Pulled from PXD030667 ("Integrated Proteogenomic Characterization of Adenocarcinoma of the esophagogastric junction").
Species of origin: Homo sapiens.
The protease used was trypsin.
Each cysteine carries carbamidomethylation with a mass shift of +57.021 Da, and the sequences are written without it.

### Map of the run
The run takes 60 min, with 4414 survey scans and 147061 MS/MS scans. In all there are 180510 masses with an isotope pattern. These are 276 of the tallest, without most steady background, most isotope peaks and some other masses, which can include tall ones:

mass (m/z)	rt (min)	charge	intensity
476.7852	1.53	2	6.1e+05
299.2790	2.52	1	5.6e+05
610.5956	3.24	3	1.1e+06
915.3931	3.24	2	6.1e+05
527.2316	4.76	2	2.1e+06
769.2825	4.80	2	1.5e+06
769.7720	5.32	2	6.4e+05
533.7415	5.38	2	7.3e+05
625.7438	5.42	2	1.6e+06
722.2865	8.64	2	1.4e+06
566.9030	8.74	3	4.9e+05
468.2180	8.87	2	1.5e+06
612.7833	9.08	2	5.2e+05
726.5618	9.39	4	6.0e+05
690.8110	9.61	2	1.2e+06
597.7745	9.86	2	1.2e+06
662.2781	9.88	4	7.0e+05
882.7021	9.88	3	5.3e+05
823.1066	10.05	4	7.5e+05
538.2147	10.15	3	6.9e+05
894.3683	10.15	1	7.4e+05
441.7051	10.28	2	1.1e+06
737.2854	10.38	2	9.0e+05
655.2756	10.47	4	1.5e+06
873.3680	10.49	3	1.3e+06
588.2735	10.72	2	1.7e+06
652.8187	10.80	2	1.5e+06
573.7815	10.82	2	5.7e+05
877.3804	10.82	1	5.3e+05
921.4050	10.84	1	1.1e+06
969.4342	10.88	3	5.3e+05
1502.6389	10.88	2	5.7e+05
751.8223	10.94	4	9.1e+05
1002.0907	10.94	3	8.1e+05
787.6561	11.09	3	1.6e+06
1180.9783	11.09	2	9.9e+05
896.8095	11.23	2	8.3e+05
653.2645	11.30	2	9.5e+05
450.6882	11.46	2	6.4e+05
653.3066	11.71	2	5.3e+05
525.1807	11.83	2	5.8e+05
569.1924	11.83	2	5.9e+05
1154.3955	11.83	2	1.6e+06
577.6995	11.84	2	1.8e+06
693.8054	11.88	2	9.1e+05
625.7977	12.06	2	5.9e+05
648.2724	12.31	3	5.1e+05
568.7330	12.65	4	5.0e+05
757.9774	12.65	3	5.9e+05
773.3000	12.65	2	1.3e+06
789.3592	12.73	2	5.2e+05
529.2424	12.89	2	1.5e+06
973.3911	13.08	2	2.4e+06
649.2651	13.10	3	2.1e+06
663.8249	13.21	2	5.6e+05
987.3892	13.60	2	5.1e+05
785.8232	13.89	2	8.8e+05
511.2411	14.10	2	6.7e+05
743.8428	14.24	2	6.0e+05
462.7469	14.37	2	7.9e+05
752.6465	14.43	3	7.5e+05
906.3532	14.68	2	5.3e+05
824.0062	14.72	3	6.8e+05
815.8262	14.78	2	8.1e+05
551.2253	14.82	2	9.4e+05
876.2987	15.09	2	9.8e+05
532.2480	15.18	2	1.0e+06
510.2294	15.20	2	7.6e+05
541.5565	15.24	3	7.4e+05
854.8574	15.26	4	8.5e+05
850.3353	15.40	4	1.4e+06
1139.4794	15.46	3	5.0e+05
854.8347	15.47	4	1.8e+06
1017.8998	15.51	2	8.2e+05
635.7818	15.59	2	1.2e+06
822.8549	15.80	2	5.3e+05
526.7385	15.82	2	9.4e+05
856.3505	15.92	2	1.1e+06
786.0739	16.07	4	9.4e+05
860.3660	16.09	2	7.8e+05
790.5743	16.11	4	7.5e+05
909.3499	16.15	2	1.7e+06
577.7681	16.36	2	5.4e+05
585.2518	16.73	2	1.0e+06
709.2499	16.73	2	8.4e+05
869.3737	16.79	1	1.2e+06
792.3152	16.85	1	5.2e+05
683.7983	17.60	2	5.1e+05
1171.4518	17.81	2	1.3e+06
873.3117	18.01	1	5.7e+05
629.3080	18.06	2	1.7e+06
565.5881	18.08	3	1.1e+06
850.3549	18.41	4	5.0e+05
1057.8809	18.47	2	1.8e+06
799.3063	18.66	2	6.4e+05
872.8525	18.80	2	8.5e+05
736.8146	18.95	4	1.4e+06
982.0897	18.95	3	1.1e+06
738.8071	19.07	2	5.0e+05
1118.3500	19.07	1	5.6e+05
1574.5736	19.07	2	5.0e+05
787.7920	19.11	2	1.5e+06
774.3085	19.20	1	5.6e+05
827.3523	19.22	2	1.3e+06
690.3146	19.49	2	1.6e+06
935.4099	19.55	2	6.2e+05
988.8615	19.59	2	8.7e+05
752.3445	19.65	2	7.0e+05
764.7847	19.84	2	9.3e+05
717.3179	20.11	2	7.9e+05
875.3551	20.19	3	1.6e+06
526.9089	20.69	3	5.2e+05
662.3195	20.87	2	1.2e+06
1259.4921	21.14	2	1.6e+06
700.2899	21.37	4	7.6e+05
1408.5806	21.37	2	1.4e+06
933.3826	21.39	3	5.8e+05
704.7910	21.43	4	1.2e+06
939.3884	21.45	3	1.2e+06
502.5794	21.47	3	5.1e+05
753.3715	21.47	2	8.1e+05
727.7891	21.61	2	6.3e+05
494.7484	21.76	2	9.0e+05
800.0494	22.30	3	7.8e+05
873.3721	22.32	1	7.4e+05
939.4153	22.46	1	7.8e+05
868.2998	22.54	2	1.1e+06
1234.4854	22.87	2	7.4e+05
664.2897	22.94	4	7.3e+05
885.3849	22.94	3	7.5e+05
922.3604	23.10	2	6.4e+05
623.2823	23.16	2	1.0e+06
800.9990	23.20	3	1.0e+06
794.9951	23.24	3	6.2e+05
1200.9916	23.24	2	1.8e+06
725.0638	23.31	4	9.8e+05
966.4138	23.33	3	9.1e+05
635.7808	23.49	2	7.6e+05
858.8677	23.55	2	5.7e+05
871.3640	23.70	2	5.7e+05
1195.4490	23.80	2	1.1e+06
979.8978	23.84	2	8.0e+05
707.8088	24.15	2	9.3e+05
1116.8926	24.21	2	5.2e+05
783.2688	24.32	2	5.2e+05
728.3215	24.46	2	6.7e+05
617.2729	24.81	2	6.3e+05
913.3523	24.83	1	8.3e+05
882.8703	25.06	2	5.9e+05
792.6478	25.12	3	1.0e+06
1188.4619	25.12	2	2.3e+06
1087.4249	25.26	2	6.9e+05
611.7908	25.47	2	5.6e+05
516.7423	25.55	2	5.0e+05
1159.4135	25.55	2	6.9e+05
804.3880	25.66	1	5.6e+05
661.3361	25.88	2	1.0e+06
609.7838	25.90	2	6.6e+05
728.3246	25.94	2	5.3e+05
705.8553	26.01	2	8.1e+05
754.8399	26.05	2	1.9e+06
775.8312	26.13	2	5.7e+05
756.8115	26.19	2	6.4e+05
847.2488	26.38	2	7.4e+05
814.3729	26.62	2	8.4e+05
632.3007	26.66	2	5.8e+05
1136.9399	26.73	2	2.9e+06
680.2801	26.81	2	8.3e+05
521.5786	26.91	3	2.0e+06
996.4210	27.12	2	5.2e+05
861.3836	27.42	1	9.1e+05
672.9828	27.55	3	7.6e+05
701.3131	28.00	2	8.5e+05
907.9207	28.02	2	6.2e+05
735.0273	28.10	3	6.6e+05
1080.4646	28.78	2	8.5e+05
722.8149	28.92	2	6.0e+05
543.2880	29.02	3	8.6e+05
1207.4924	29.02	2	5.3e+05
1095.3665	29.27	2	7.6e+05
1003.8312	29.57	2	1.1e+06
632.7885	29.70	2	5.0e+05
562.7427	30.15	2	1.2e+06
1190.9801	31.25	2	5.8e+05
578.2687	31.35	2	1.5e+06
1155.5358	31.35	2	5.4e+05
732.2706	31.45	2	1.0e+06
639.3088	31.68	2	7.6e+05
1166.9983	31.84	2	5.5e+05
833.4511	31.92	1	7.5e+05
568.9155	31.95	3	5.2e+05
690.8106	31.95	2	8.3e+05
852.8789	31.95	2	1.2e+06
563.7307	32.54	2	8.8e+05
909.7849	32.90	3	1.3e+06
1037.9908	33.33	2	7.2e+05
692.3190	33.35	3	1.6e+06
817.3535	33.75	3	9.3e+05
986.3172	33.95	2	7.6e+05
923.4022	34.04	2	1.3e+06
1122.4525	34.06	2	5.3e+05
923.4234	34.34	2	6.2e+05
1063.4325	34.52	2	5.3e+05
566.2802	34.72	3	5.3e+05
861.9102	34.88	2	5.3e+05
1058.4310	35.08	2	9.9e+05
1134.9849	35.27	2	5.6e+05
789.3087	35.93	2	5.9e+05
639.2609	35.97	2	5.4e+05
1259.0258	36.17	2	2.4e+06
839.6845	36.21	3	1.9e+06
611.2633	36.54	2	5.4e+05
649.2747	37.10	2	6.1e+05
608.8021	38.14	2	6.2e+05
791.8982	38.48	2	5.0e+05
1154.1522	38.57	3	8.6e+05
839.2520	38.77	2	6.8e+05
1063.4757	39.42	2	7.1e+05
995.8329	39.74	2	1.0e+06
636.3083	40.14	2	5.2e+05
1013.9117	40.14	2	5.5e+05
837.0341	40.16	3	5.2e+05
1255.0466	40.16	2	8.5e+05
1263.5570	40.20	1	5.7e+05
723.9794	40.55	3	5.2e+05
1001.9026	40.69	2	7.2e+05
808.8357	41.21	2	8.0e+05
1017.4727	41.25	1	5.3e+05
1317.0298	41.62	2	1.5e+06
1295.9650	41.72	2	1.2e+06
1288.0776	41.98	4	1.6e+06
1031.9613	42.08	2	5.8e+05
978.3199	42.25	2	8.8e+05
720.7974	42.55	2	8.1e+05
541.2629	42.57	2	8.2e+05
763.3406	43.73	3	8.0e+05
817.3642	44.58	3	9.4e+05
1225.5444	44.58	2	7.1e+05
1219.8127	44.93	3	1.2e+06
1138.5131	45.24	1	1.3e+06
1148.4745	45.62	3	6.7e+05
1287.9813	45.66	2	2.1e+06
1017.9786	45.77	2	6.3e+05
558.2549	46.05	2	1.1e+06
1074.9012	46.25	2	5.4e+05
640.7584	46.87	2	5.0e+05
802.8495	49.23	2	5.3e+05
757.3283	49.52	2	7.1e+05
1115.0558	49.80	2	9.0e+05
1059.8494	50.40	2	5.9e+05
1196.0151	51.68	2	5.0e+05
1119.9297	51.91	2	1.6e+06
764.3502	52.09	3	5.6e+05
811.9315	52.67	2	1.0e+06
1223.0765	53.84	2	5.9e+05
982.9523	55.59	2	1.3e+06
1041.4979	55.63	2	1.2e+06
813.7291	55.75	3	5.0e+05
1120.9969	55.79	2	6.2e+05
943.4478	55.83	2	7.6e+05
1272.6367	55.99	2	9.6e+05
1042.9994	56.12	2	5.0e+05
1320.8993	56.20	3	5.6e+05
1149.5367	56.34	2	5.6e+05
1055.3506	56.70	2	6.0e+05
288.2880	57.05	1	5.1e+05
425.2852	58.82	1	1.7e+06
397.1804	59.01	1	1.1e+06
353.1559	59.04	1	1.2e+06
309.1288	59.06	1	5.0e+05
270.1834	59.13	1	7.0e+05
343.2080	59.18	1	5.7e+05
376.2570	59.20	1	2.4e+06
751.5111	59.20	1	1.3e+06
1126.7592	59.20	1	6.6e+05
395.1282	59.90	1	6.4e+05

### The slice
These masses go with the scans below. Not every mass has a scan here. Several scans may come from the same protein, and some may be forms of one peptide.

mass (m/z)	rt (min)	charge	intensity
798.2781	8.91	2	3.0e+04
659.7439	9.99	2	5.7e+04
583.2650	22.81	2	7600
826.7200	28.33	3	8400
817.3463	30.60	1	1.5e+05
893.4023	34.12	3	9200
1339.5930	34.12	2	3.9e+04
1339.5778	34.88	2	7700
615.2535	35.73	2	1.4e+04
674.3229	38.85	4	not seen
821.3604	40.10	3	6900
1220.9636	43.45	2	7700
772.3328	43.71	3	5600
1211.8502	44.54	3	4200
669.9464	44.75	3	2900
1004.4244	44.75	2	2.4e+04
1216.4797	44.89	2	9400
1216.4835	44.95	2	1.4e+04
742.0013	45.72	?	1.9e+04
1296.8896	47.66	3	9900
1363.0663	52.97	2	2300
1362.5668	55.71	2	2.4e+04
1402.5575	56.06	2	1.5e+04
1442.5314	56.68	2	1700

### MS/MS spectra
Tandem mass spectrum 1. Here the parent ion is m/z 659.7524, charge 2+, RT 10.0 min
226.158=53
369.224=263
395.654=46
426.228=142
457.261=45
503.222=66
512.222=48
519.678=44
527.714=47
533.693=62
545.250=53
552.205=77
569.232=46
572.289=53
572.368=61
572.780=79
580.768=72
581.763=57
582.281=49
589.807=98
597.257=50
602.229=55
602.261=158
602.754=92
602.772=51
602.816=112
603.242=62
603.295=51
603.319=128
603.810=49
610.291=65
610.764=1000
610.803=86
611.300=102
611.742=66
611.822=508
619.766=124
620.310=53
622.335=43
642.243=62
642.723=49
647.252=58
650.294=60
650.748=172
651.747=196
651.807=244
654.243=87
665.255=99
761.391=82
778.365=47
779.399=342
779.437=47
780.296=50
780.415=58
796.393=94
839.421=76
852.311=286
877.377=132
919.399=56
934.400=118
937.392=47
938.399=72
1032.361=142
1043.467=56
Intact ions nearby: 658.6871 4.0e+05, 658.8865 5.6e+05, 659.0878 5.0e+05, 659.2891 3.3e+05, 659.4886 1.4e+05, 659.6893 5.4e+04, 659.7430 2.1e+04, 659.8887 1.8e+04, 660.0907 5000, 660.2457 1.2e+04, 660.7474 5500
Interpretation: NTADHDES[Phospho]PPR
Estimated probability: 0.99
Lower-ranked matches: -
Fragment assignments:
369.224: y3
665.255: y5
780.296: y6
1032.361: y8
552.205: y9 2+
654.243: b6
647.252: y5-H2O
934.400: y8-H3PO4
503.222: y9-H3PO4 2+
852.311: b8-H3PO4
610.764: precursor-H3PO4 2+
650.748: precursor-H2O 2+

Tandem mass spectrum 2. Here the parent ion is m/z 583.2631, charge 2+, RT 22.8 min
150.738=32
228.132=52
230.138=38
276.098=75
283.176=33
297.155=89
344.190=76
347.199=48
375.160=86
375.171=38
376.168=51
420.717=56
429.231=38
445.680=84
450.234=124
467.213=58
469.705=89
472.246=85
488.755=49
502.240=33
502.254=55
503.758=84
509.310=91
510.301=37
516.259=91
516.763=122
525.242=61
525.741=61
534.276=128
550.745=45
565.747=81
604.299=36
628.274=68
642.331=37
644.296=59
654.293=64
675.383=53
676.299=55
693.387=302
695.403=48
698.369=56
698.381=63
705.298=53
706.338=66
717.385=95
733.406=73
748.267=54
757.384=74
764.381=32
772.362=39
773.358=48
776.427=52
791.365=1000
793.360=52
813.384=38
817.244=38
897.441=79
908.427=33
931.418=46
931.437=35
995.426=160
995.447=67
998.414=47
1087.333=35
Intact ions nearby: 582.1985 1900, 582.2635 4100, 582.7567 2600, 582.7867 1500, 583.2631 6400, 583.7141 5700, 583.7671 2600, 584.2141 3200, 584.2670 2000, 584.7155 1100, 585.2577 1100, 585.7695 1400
Interpretation: AVGM[Oxidation]PSPVS[Phospho]PK
Estimated probability: 0.75
Lower-ranked matches: AVGM[Oxidation]PS[Phospho]PVSPK (prob. 0.10)
Fragment assignments for the first candidate:
791.365: y7
469.705: y8 2+
995.426: y9
228.132: b3
375.171: b4
509.310: y5-H3PO4
676.299: y6-H2O
693.387: y7-H3PO4
773.358: y7-H2O
347.199: y7-H3PO4 2+
420.717: y8-H3PO4 2+
897.441: y9-H3PO4
534.276: precursor-H3PO4 2+

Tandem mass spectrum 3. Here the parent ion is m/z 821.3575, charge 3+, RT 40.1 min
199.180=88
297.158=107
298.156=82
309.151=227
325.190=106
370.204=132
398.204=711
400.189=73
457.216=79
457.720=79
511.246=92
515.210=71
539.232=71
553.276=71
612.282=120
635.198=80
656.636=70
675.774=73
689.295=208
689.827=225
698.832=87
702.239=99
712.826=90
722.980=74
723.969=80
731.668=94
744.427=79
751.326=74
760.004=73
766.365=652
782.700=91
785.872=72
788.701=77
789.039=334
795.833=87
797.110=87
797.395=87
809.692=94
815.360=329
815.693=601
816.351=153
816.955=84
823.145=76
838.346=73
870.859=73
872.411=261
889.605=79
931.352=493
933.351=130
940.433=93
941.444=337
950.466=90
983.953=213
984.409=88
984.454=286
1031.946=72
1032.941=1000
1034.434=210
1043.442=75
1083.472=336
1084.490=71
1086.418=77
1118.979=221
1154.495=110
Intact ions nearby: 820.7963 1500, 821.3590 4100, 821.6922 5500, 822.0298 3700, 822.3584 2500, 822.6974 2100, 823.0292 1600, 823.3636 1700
Interpretation: GPAATPGS[Phospho]PDPGPGPWGEEHLAER
Estimated probability: 0.90
Lower-ranked matches: -
Fragment assignments:
940.433: y8
612.282: y10 2+
766.365: y14 2+
872.411: y16 2+
984.409: y18 2+
1032.941: y19 2+
1083.472: y20 2+
1118.979: y21 2+
1154.495: y22 2+
297.158: b4
398.204: b5
931.352: b10
983.953: y19-H3PO4 2+
1084.490: b13-H3PO4
788.701: precursor-H3PO4 3+
815.360: precursor-H2O 3+
815.693: precursor-NH3 3+
984.454: y19-H3PO4 2+ iso1

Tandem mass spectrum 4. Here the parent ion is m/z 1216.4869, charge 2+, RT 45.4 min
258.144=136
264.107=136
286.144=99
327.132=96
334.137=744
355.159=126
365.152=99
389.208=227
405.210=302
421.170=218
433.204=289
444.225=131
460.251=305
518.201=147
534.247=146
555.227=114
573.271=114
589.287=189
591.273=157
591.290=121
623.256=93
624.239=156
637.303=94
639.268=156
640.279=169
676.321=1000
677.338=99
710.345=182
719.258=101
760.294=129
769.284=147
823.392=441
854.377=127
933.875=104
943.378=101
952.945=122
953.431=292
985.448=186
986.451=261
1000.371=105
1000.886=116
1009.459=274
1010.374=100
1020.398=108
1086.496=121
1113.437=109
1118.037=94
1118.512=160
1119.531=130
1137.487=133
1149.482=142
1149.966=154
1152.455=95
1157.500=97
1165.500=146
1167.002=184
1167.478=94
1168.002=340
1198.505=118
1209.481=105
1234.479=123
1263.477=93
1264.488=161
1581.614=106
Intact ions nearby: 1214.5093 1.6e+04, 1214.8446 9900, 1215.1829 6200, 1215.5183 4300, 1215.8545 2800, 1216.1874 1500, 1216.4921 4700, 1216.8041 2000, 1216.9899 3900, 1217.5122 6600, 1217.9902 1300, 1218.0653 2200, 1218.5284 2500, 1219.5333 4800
Interpretation: FDAVTGFDSDNS[Phospho]SGEFSEANQK
Estimated probability: 0.50
Lower-ranked matches: FDAVTGFDSDNSS[Phospho]GEFSEANQK (prob. 0.45)
Fragment assignments for the first candidate:
389.208: y3
460.251: y4
589.287: y5
676.321: y6
823.392: y7
1009.459: y9
1263.477: y11
1000.371: y18 2+
334.137: b3
433.204: b4
534.247: b5
591.273: b6
258.144: y2-NH3
1165.500: y11-H3PO4
640.279: y12-H3PO4 2+
573.271: b6-H2O
1152.455: b11-NH3
405.210: a4
1167.478: precursor-H3PO4 2+
421.170: TGFD internal

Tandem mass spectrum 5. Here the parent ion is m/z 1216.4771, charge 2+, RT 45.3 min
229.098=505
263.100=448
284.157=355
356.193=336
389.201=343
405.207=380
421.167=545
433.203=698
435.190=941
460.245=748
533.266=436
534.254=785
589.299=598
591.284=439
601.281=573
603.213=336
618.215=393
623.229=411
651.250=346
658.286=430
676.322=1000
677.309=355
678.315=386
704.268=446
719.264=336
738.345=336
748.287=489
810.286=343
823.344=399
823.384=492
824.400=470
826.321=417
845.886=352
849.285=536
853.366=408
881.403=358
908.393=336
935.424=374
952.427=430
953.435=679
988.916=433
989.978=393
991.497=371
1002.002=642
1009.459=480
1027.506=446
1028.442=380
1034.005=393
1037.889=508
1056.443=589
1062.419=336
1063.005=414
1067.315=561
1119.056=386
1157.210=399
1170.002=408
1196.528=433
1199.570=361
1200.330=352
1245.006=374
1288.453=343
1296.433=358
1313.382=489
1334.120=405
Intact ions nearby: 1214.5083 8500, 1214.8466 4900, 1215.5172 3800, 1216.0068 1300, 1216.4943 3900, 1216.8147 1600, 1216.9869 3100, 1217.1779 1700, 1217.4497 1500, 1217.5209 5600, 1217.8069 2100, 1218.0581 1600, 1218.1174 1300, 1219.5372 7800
Interpretation: FDAVTGFDSDNSS[Phospho]GEFSEANQK
Estimated probability: 0.35
Lower-ranked matches: FDAVTGFDSDNS[Phospho]SGEFSEANQK (prob. 0.30); FDAVTGFDS[Phospho]DNSSGEFSEANQK (prob. 0.30)
Fragment assignments for the first candidate:
460.245: y4
589.299: y5
676.322: y6
823.384: y7
952.427: y8
1009.459: y9
263.100: b2
433.203: b4
534.254: b5
591.284: b6
738.345: b7
853.366: b8
935.424: y8-NH3
623.229: y11-H2O 2+
421.167: TGFD internal

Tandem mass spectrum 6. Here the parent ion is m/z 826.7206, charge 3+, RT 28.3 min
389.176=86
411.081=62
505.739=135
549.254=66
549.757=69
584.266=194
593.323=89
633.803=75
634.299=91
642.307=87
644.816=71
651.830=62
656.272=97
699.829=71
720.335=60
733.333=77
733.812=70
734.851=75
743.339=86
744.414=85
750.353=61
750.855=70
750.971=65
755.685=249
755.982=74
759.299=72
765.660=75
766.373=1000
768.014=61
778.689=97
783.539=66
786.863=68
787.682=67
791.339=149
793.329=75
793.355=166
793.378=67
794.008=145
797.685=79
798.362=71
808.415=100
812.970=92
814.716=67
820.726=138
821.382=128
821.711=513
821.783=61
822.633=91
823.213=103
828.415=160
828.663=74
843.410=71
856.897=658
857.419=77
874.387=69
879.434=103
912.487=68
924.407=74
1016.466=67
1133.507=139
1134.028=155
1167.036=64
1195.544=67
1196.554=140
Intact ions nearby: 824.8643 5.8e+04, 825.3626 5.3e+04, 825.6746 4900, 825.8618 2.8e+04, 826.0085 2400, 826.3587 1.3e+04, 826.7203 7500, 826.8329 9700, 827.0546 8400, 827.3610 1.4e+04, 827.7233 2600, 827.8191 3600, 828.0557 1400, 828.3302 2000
Interpretation: VNPHKVS[Phospho]PASSVDSNIPSSQGYK
Estimated probability: 0.85
Lower-ranked matches: -
Fragment assignments:
766.373: y7
1195.544: y11
734.851: y14 2+
755.685: y21 3+
505.739: b9 2+
549.254: b10 2+
642.307: b12 2+
699.829: b13 2+
743.339: b14 2+
856.897: b16 2+
744.414: b7-H3PO4
912.487: b9-H3PO4
584.266: b11-NH3 2+
593.323: b12-H3PO4 2+
633.803: b12-NH3 2+
791.339: b15-H2O 2+
820.726: precursor-H2O 3+
549.757: b10 2+ iso1
634.299: b12-NH3 2+ iso1

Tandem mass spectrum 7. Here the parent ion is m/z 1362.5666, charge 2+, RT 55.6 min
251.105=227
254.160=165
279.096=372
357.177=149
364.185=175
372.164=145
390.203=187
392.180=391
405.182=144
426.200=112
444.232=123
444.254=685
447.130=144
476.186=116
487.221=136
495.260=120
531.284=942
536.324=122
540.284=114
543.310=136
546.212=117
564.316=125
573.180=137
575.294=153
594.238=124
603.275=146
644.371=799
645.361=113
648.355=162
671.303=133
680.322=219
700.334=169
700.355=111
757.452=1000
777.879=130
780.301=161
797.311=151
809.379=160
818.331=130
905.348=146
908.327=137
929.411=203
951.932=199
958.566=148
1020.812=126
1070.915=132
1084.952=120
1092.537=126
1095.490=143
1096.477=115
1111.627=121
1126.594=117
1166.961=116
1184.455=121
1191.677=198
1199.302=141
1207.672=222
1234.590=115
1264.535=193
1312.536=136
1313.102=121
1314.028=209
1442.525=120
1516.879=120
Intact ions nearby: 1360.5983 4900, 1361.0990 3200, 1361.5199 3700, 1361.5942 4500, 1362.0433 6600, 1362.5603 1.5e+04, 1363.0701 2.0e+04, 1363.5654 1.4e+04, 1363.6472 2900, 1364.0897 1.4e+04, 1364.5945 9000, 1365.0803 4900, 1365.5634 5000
Interpretation: DYILDSEGDSDDS[Phospho]CDTVILSPTAR
Estimated probability: 0.35
Lower-ranked matches: DYILDSEGDSDDSCDT[Phospho]VILSPTAR (prob. 0.20); DYILDSEGDS[Phospho]DDSCDTVILSPTAR (prob. 0.20); DYILDS[Phospho]EGDSDDSCDTVILSPTAR (prob. 0.10)
Fragment assignments for the first candidate:
444.254: y4
531.284: y5
644.371: y6
757.452: y7
1166.961: y21 2+
279.096: b2
392.180: b3
251.105: a2
364.185: a3
357.177: SPTA internal

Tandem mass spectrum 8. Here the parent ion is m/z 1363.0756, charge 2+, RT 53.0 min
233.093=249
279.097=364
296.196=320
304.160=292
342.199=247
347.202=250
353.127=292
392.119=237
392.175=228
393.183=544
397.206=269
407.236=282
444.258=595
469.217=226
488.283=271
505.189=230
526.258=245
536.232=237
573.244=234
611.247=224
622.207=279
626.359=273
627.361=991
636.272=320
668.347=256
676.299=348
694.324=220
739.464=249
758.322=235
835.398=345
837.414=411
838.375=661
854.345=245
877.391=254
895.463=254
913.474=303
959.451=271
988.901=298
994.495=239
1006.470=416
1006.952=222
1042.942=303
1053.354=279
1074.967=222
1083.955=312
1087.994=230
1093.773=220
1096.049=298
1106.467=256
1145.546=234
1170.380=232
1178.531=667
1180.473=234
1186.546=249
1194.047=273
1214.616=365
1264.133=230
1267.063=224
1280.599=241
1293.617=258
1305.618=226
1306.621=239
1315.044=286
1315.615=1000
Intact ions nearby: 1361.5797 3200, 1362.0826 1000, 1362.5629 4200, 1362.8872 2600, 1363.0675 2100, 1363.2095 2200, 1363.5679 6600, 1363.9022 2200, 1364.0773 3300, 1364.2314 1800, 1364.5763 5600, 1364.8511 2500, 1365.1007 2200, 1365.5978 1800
Interpretation: DYILDSEGDSDDSCDTVILS[Phospho]PTAR isolated at M+1
Estimated probability: 0.85
Lower-ranked matches: -
Fragment assignments:
347.202: y3
444.258: y4
611.247: y5
837.414: y7
279.097: b2
392.175: b3
626.359: y6-H3PO4
1214.616: y11-H3PO4
627.361: y6-H3PO4 iso1

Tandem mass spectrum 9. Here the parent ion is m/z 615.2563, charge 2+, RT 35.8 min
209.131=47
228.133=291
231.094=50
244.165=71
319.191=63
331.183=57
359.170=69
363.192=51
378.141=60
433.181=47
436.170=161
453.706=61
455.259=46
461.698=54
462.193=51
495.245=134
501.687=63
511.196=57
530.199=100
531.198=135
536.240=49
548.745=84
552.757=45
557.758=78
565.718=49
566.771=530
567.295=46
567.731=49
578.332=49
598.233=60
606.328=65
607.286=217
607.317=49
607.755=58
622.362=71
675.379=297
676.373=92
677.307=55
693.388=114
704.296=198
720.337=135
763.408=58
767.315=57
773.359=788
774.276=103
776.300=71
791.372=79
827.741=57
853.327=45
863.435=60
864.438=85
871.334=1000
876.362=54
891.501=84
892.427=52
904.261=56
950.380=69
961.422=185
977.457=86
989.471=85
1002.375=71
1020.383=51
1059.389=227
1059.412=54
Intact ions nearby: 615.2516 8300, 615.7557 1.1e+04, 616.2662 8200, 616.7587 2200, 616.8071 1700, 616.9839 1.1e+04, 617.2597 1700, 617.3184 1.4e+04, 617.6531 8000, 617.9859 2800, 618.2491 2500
Interpretation: AVGMPS[Phospho]PVS[Phospho]PK
Estimated probability: 0.99
Lower-ranked matches: -
Fragment assignments:
244.165: y2
607.286: y5
774.276: y6
871.334: y7
436.170: y7 2+
1002.375: y8
501.687: y8 2+
1059.389: y9
530.199: y9 2+
228.133: b3
359.170: b4
773.359: y7-H3PO4
853.327: y7-H2O
961.422: y9-H3PO4

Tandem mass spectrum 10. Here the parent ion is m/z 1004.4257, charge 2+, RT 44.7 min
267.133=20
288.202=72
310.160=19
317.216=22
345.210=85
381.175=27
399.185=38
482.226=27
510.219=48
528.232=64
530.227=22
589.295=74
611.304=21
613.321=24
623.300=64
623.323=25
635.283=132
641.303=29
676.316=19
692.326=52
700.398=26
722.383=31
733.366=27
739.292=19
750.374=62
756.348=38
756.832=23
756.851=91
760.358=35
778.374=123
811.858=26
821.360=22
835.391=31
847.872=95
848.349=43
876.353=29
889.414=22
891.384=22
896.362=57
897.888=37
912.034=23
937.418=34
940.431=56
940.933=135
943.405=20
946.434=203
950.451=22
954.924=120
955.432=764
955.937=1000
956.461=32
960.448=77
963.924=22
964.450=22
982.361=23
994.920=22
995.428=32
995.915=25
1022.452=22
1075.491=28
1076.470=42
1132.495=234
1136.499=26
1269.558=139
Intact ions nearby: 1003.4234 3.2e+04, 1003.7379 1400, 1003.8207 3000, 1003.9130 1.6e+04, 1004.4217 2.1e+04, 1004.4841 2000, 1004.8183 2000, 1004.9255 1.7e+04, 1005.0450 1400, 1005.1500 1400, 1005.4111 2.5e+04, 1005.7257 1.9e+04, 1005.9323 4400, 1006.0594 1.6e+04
Interpretation: S[Phospho]SLEELHGDANWGEDLR
Estimated probability: 0.90
Lower-ranked matches: SS[Phospho]LEELHGDANWGEDLR (prob. 0.10)
Fragment assignments for the first candidate:
288.202: y2
589.295: y5
889.414: y7
960.448: y8
1075.491: y9
1132.495: y10
1269.558: y11
635.283: y11 2+
756.348: y13 2+
739.292: b6
876.353: b7
811.858: y14-H2O 2+
399.185: b4-H3PO4
528.232: b5-H3PO4
641.303: b6-H3PO4
778.374: b7-H3PO4
835.391: b8-H3PO4
848.349: a7
955.432: precursor-H3PO4 2+
995.428: precursor-H2O 2+
995.915: precursor-NH3 2+
955.937: precursor-H3PO4 2+ iso1

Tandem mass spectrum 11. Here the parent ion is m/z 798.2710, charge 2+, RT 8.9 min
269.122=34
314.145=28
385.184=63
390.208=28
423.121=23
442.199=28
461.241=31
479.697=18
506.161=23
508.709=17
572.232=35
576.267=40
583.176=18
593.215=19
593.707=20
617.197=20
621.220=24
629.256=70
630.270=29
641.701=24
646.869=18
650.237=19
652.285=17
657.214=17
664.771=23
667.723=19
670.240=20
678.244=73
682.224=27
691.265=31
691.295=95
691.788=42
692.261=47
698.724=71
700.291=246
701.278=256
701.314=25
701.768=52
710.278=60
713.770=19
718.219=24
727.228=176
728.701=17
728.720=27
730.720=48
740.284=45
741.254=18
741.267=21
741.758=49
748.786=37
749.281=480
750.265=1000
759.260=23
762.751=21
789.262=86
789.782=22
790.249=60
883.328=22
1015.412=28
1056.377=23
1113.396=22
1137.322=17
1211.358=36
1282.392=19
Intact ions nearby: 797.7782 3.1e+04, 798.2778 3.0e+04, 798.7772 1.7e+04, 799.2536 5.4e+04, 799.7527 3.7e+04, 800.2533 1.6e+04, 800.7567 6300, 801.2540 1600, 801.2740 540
Interpretation: AAGGGAGS[Phospho]S[Phospho]EDDAQSR
Estimated probability: 0.99
Lower-ranked matches: -
Fragment assignments:
390.208: y3
461.241: y4
576.267: y5
691.295: y6
1211.358: y10
1282.392: y11
641.701: y11 2+
698.724: y13 2+
727.228: y14 2+
762.751: y15 2+
314.145: b5
385.184: b6
442.199: b7
1056.377: y9-H3PO4
1137.322: y9-NH3
1113.396: y10-H3PO4
621.220: y12-H3PO4 2+
678.244: y14-H3PO4 2+
718.219: y14-H2O 2+
713.770: y15-H3PO4 2+
749.281: precursor-H3PO4 2+
789.262: precursor-H2O 2+

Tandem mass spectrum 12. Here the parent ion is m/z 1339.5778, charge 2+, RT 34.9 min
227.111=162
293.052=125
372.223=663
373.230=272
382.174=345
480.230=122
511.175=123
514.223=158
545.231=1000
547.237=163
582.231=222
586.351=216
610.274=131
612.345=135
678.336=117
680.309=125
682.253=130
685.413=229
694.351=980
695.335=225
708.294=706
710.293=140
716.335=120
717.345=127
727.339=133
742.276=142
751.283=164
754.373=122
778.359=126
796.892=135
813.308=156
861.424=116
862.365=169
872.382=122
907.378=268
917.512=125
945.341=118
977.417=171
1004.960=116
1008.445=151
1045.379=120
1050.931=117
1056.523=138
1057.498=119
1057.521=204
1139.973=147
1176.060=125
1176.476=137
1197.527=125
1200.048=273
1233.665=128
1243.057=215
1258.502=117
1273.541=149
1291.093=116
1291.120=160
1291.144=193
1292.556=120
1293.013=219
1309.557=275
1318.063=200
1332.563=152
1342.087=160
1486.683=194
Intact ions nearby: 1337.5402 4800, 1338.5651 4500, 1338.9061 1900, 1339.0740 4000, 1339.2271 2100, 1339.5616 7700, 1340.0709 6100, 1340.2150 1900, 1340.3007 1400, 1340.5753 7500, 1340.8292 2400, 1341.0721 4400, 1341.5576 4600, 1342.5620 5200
Interpretation: LSPGNSGNYSSGASSASAS[Phospho]GSSVTIPQK
Estimated probability: 0.15
Lower-ranked matches: LSPGNSGNYSSGASSASASGSS[Phospho]VTIPQK (prob. 0.15); LSPGNSGNYSSGASSASASGS[Phospho]SVTIPQK (prob. 0.15); LSPGNSGNYSSGASSAS[Phospho]ASGSSVTIPQK (prob. 0.10)
Fragment assignments for the first candidate:
372.223: y3
586.351: y5
685.413: y6
1486.683: y15
727.339: b8
977.417: b10
710.293: b8-NH3
872.382: b9-H2O

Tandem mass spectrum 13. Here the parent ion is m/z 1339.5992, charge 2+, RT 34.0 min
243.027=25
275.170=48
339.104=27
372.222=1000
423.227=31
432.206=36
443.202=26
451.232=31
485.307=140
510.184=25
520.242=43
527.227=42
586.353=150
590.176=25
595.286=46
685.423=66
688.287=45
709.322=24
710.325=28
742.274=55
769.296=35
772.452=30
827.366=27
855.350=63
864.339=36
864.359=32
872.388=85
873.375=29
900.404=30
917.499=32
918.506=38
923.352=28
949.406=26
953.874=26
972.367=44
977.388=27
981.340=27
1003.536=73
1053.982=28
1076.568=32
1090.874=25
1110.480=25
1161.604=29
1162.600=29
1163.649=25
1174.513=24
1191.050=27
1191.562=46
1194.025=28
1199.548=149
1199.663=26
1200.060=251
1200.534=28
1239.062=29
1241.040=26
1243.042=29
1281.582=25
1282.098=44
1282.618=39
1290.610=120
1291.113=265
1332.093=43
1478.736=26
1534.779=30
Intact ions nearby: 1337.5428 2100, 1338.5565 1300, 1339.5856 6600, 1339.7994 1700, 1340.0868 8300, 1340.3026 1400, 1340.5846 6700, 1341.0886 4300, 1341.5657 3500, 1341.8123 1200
Interpretation: LS[Phospho]PGNSGNYSSGASSASASGSSVTIPQK
Estimated probability: 0.90
Lower-ranked matches: LSPGNS[Phospho]GNYSSGASSASASGSSVTIPQK (prob. 0.05)
Fragment assignments for the first candidate:
275.170: y2
372.222: y3
485.307: y4
586.353: y5
685.423: y6
772.452: y7
1003.536: y10
1161.604: y12
1199.548: y26 2+
1191.050: y26-NH3 2+
451.232: b5-H3PO4
595.286: b7-H3PO4
709.322: b8-H3PO4
872.388: b9-H3PO4
1174.513: b13-H3PO4
1290.610: precursor-H3PO4 2+
1162.600: y12 iso1
1191.562: y26-NH3 2+ iso1
1200.060: y26 2+ iso1
1291.113: precursor-H3PO4 2+ iso1

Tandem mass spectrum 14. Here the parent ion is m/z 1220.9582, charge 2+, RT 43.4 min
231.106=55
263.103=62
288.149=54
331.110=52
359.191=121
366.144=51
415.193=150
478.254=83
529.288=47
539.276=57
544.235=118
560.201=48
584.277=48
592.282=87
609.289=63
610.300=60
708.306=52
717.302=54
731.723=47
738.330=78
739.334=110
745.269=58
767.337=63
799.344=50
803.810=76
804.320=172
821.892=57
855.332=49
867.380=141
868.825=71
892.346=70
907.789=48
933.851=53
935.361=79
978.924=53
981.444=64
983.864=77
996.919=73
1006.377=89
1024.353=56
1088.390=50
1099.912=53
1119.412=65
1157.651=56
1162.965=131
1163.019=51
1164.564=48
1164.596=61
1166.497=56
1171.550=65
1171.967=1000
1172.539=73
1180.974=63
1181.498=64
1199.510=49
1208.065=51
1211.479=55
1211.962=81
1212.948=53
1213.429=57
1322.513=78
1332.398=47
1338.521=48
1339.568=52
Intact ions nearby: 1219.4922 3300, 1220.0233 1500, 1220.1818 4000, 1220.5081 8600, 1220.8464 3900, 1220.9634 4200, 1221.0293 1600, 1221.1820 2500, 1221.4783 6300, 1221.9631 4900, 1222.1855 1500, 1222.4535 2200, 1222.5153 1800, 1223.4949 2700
Interpretation: REEEMEMS[Phospho]DDEIEEMTETK
Estimated probability: 0.99
Lower-ranked matches: -
Fragment assignments:
478.254: y4
609.289: y5
738.330: y6
867.380: y7
1339.568: y11
415.193: b3
544.235: b4
804.320: b6
935.361: b7
1332.398: b10
359.191: y3-H2O
1322.513: y11-NH3
745.269: y12-NH3 2+
1119.412: b9-H3PO4
560.201: b9-H3PO4 2+
983.864: b16-H3PO4 2+
1024.353: b16-NH3 2+
1088.390: b17-H2O 2+
1171.967: precursor-H3PO4 2+
1211.962: precursor-H2O 2+

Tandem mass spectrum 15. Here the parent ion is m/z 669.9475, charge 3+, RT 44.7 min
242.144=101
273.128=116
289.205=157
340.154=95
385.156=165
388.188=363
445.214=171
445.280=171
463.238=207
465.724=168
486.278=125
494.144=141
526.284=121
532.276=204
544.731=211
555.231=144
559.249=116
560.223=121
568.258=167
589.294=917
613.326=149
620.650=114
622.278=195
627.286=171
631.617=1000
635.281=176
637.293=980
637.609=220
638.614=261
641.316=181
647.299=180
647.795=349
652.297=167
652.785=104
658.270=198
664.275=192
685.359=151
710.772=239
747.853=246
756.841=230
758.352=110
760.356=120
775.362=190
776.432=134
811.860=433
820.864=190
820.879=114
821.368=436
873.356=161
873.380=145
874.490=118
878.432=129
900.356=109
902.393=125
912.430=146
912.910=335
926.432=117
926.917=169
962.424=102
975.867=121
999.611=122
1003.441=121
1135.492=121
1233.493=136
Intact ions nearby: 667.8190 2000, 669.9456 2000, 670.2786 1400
Interpretation: S[Phospho]SLEELHGDANWGEDLR
Estimated probability: 0.55
Lower-ranked matches: SS[Phospho]LEELHGDANWGEDLR (prob. 0.35)
Fragment assignments for the first candidate:
532.276: y4
589.294: y5
775.362: y6
388.188: y6 2+
445.214: y7 2+
635.281: y11 2+
820.864: y14 2+
560.223: b10 2+
1233.493: b11
758.352: y6-NH3
811.860: y14-H2O 2+
912.430: y16-NH3 2+
641.316: b6-H3PO4
1135.492: b11-H3PO4
568.258: b11-H3PO4 2+
637.293: precursor-H3PO4 3+
664.275: precursor-NH3 3+

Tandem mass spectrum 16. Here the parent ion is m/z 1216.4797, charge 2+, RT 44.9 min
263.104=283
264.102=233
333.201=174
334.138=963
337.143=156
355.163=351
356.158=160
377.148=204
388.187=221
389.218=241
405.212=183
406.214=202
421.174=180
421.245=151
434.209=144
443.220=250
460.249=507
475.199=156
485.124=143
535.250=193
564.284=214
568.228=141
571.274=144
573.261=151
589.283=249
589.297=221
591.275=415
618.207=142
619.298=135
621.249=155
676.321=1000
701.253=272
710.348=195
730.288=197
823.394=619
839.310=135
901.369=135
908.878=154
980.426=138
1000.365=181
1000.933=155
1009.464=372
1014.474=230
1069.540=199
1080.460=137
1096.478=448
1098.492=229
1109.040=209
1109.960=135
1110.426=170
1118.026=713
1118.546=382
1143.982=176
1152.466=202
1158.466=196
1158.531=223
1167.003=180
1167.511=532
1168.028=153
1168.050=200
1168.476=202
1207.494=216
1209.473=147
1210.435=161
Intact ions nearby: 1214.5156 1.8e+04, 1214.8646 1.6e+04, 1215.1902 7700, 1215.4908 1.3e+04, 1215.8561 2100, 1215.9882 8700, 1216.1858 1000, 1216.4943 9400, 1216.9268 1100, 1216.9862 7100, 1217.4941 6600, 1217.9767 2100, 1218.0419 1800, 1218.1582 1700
Interpretation: FDAVTGFDS[Phospho]DNSSGEFSEANQK
Estimated probability: 0.60
Lower-ranked matches: FDAVTGFDSDNS[Phospho]SGEFSEANQK (prob. 0.30); FDAVT[Phospho]GFDSDNSSGEFSEANQK (prob. 0.05)
Fragment assignments for the first candidate:
389.218: y3
460.249: y4
589.297: y5
676.321: y6
823.394: y7
1009.464: y9
1096.478: y10
1000.365: y18 2+
263.104: b2
334.138: b3
591.275: b6
443.220: y4-NH3
571.274: y5-H2O
839.310: y15-NH3 2+
1000.933: y19-H3PO4 2+
573.261: b6-H2O
1167.511: precursor-H3PO4 2+
1207.494: precursor-H2O 2+
405.212: VTGF internal

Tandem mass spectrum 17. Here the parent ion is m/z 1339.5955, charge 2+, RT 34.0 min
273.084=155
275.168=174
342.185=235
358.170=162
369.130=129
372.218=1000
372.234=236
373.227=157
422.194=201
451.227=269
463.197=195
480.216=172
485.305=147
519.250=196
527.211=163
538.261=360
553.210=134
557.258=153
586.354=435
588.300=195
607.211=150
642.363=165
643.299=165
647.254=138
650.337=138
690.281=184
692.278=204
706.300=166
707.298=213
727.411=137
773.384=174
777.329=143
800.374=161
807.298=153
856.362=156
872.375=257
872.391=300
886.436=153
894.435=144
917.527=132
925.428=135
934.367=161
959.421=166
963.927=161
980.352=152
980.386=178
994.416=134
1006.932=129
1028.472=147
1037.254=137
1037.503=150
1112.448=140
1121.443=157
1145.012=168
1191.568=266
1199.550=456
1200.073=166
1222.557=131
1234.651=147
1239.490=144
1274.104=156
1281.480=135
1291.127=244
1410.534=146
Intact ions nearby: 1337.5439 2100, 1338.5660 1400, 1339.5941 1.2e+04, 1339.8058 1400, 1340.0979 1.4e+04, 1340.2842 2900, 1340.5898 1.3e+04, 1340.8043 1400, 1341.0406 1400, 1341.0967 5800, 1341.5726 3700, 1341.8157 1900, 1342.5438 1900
Same precursor as scan 13 and at about the same time. The peaks in common include scan 13's y2, y3, y4, y5 and y26 2+.
Interpretation: LS[Phospho]PGNSGNYSSGASSASASGSSVTIPQK
Estimated probability: 0.70
Lower-ranked matches: LSPGNSGNYSSGASSASASGS[Phospho]SVTIPQK (prob. 0.05)
Fragment assignments for the first candidate:
275.168: y2
372.218: y3
485.305: y4
586.354: y5
1199.550: y26 2+
807.298: b8
451.227: b5-H3PO4
538.261: b6-H3PO4
872.391: b9-H3PO4
959.421: b10-H3PO4

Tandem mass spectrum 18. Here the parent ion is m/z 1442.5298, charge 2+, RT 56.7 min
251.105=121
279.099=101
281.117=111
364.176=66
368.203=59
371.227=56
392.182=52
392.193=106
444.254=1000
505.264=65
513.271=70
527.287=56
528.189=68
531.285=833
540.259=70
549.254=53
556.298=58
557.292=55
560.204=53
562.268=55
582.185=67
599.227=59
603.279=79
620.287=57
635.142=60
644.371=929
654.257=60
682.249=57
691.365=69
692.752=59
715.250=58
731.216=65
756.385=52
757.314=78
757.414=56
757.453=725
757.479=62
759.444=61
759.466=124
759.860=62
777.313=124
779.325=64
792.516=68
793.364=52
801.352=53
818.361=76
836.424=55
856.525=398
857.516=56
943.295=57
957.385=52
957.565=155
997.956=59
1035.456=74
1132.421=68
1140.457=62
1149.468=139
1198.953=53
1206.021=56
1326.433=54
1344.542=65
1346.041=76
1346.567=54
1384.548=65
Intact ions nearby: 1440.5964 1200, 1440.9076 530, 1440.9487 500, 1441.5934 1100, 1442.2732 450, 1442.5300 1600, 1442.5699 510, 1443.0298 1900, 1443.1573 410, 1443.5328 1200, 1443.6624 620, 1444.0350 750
Interpretation: DYILDS[Phospho]EGDS[Phospho]DDS[Phospho]CDTVILSPTAR
Estimated probability: 0.75
Lower-ranked matches: -
Fragment assignments:
444.254: y4
531.285: y5
644.371: y6
757.453: y7
856.525: y8
957.565: y9
279.099: b2
392.182: b3
505.264: b4
620.287: b5
513.271: y5-H2O
818.361: b7-H3PO4
251.105: a2

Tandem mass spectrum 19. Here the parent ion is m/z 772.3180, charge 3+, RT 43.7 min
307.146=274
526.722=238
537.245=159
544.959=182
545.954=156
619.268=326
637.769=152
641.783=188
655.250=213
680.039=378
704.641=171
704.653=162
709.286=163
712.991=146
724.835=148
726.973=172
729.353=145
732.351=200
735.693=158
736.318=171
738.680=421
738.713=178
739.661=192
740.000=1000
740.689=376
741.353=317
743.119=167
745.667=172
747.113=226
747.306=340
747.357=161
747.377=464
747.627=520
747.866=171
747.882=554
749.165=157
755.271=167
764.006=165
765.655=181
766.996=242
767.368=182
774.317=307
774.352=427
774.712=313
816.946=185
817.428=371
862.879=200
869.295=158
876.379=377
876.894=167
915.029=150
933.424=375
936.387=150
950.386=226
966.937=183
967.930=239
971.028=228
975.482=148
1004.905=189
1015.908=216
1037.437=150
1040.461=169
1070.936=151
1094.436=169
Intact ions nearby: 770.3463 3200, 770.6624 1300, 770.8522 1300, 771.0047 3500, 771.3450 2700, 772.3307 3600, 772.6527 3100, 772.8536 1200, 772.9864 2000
Interpretation: HFS[Phospho]ISGCPLYHNLSADECK
Estimated probability: 0.40
Lower-ranked matches: HFSIS[Phospho]GCPLYHNLSADECK (prob. 0.40); HFSISGCPLY[Phospho]HNLSADECK (prob. 0.05)
Fragment assignments for the first candidate:
307.146: y2
709.286: y6
537.245: y9 2+
1015.908: y17 2+
869.295: b7
747.306: b12 2+
1004.905: b17 2+
966.937: y17-H3PO4 2+
1040.461: y18-H3PO4 2+
739.661: precursor-H3PO4 3+

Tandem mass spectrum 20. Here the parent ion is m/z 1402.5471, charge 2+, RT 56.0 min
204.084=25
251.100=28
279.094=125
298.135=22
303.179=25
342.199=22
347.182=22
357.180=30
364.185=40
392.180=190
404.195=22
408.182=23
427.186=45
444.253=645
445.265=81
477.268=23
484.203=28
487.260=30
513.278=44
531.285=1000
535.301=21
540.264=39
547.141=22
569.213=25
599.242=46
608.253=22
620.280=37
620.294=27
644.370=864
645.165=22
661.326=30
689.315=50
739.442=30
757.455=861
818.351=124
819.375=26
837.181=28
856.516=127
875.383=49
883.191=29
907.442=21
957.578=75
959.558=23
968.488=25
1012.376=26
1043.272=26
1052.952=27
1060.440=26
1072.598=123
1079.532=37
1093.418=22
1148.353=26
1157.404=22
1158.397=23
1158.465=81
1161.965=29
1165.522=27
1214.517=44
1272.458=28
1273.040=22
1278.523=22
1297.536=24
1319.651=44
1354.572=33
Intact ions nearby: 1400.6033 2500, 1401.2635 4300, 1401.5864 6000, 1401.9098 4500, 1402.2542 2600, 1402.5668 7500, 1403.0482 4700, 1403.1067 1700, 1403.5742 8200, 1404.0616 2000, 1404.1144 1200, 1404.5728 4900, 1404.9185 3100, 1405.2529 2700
Interpretation: DYILDS[Phospho]EGDS[Phospho]DDSCDTVILSPTAR
Estimated probability: 0.95
Lower-ranked matches: -
Fragment assignments:
444.253: y4
531.285: y5
644.370: y6
757.455: y7
856.516: y8
957.578: y9
1072.598: y10
1319.651: y12
279.094: b2
392.180: b3
620.294: b5
513.278: y5-H2O
739.442: y7-H2O
1214.517: y22-H3PO4 2+
487.260: b4-H2O
689.315: b6-H3PO4
818.351: b7-H3PO4
875.383: b8-H3PO4
1157.404: b10-H3PO4
251.100: a2
364.185: a3
342.199: ILD internal
1158.397: b10-H3PO4 iso1

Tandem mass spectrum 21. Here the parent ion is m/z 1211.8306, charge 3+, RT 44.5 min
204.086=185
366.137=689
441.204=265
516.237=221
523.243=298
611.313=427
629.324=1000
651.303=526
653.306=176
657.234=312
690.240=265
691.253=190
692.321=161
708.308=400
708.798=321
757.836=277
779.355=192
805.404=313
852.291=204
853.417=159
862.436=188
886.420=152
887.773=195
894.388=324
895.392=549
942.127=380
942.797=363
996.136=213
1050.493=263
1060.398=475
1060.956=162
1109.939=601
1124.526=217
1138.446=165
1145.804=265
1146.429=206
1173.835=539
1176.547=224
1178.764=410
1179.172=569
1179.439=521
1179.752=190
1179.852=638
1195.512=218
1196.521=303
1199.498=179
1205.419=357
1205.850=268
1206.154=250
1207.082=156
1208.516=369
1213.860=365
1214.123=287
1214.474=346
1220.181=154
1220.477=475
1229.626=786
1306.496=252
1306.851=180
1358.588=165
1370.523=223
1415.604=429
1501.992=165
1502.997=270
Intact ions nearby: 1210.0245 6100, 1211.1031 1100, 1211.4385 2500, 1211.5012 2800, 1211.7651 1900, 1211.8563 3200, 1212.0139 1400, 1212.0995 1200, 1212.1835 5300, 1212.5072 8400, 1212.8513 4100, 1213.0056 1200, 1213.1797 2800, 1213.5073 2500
Interpretation: KATEDFLGSSSGYSSEDDY[Phospho]VGYSDVDQQSSSSR
Estimated probability: 0.55
Lower-ranked matches: KATEDFLGSSSGY[Phospho]SSEDDYVGYSDVDQQSSSSR (prob. 0.20)
Fragment assignments for the first candidate:
523.243: y5
651.303: y6
779.355: y7
894.388: y8
1195.512: y11
1358.588: y12
1415.604: y13
708.308: y13 2+
757.836: y14 2+
692.321: b6
805.404: b7
862.436: b8
1060.398: b19 2+
1109.939: b20 2+
1138.446: b21 2+
1370.523: b25 2+
1179.172: precursor-H3PO4 3+
1206.154: precursor-NH3 3+
1196.521: y11 iso1

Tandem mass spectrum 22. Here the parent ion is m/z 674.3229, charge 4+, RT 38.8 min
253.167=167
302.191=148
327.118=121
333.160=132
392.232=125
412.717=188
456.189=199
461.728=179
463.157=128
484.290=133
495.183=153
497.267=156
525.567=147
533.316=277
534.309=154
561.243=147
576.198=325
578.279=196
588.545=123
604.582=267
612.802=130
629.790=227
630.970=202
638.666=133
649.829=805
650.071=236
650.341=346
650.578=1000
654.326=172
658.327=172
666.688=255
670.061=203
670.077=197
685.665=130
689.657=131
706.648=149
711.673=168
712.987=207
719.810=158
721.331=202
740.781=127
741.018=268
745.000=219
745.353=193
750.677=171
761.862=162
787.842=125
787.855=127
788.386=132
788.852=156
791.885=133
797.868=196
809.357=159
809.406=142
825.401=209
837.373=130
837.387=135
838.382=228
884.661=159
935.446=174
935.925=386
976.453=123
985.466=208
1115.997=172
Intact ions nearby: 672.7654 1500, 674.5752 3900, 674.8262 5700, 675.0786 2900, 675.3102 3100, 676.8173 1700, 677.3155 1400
Interpretation: LRPPS[Phospho]PPPVVHYSDHECSIVAEK
Estimated probability: 0.85
Lower-ranked matches: -
Fragment assignments:
935.446: y8
787.855: y13 2+
525.567: y13 3+
837.387: y14 2+
1115.997: y19 2+
825.401: b7
461.728: b8 2+
788.386: y7-H2O
253.167: b2-NH3
533.316: b5-H3PO4
935.925: b16-H2O 2+
649.829: precursor-H3PO4 4+
670.061: precursor-NH3 4+

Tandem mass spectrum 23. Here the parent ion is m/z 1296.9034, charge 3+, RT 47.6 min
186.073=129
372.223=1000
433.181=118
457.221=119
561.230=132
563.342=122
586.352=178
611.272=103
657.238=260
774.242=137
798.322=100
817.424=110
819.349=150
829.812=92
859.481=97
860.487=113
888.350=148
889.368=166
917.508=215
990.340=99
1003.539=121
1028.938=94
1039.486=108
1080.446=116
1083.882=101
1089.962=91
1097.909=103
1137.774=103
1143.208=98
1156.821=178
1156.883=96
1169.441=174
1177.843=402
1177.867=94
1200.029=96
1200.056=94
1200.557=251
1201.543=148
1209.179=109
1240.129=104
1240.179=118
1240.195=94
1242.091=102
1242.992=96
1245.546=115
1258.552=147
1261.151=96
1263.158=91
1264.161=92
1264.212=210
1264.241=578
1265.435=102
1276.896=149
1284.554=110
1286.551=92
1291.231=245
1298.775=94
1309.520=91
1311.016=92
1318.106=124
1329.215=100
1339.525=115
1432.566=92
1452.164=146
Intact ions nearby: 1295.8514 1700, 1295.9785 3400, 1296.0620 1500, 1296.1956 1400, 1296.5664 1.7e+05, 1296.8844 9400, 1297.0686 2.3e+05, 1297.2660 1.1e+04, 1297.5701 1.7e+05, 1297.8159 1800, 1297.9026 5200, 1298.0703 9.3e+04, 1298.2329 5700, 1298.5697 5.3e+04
Interpretation: AVGMPS[Phospho]PVS[Phospho]PKLS[Phospho]PGNSGNYSSGASSASASGSSVTIPQK
Estimated probability: 0.15
Lower-ranked matches: AVGMPS[Phospho]PVS[Phospho]PKLSPGNSGNYSSGASSAS[Phospho]ASGSSVTIPQK (prob. 0.10); AVGMPS[Phospho]PVS[Phospho]PKLSPGNSGNYSSGASS[Phospho]ASASGSSVTIPQK (prob. 0.05); AVGMPS[Phospho]PVSPKLS[Phospho]PGNSGNYSSGASS[Phospho]ASASGSSVTIPQK (prob. 0.05)
Fragment assignments for the first candidate:
372.223: y3
586.352: y5
859.481: y8
1003.539: y10
1452.164: y30 2+
1240.195: y37 3+
819.349: b8
1169.441: b22-NH3 2+
1264.241: precursor-H3PO4 3+
1291.231: precursor-NH3 3+

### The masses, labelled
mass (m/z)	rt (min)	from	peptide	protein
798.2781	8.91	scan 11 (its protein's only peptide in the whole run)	AAGGGAGS[Phospho]S[Phospho]EDDAQSR	GOLPH3 (rests on one peptide)
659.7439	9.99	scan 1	NTADHDES[Phospho]PPR	KAT7
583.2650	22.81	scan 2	AVGM[Oxidation]PSPVS[Phospho]PK (site uncertain)	AFF4
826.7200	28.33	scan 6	VNPHKVS[Phospho]PASSVDSNIPSSQGYK	AFF4
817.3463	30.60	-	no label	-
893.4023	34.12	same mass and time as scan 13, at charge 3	LS[Phospho]PGNSGNYSSGASSASASGSSVTIPQK (site uncertain)	AFF4
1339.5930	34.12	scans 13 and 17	LS[Phospho]PGNSGNYSSGASSASASGSSVTIPQK (site uncertain)	AFF4
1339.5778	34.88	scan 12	LSPGNSGNYSSGASSASAS[Phospho]GSSVTIPQK (only a guess)	AFF4, if the peptide is right
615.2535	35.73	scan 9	AVGMPS[Phospho]PVS[Phospho]PK	AFF4
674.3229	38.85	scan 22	LRPPS[Phospho]PPPVVHYSDHECSIVAEK	ENOX2
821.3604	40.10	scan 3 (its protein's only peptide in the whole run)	GPAATPGS[Phospho]PDPGPGPWGEEHLAER	OTUD1 (rests on one peptide)
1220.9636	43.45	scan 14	REEEMEMS[Phospho]DDEIEEMTETK	ENOX2
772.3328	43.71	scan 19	HFS[Phospho]ISGCPLYHNLSADECK (site uncertain)	KAT7
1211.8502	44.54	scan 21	KATEDFLGSSSGYSSEDDY[Phospho]VGYSDVDQQSSSSR (uncertain)	SUN2, if the peptide is right
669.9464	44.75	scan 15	S[Phospho]SLEELHGDANWGEDLR (site uncertain)	SUN2
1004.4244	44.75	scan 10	S[Phospho]SLEELHGDANWGEDLR (site uncertain)	SUN2
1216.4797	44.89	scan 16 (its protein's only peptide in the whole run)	FDAVTGFDS[Phospho]DNSSGEFSEANQK (site uncertain)	OSBPL2 (rests on one peptide)
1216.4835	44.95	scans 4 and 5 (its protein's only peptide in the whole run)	FDAVTGFDSDNS[Phospho]SGEFSEANQK (site uncertain)	OSBPL2 (rests on one peptide)
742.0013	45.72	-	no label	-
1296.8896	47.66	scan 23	AVGMPS[Phospho]PVS[Phospho]PKLS[Phospho]PGNSGNYSSGASSASASGSSVTIPQK (only a guess)	AFF4, if the peptide is right
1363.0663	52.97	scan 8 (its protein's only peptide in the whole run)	DYILDSEGDSDDSCDTVILS[Phospho]PTAR isolated at M+1	SPRYD3 (rests on one peptide)
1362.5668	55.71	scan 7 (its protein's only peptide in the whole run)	DYILDSEGDSDDS[Phospho]CDTVILSPTAR (site uncertain)	SPRYD3 (rests on one peptide)
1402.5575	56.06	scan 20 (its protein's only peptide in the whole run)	DYILDS[Phospho]EGDS[Phospho]DDSCDTVILSPTAR	SPRYD3 (rests on one peptide)
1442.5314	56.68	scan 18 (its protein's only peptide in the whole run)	DYILDS[Phospho]EGDS[Phospho]DDS[Phospho]CDTVILSPTAR (uncertain)	SPRYD3, if the peptide is right (rests on one peptide)

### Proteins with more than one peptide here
- Scans 1 and 19: 2 peptides of Histone acetyltransferase KAT7 (KAT7, O95251). These scans cover residues 117-127 and 203-221 of its 611 residues.
- Scans 2, 6, 9 and 13: 3 peptides of AF4/FMR2 family member 4 (AFF4, Q9UHB7). These scans cover residues 481-503 and 1050-1088 of its 1163 residues. Scans 12, 17 and 23 may belong here too.
- Scans 14 and 22: 2 peptides of Ecto-NOX disulfide-thiol exchanger 2 (ENOX2, Q16206). These scans cover residues 236-258 and 382-400 of its 610 residues.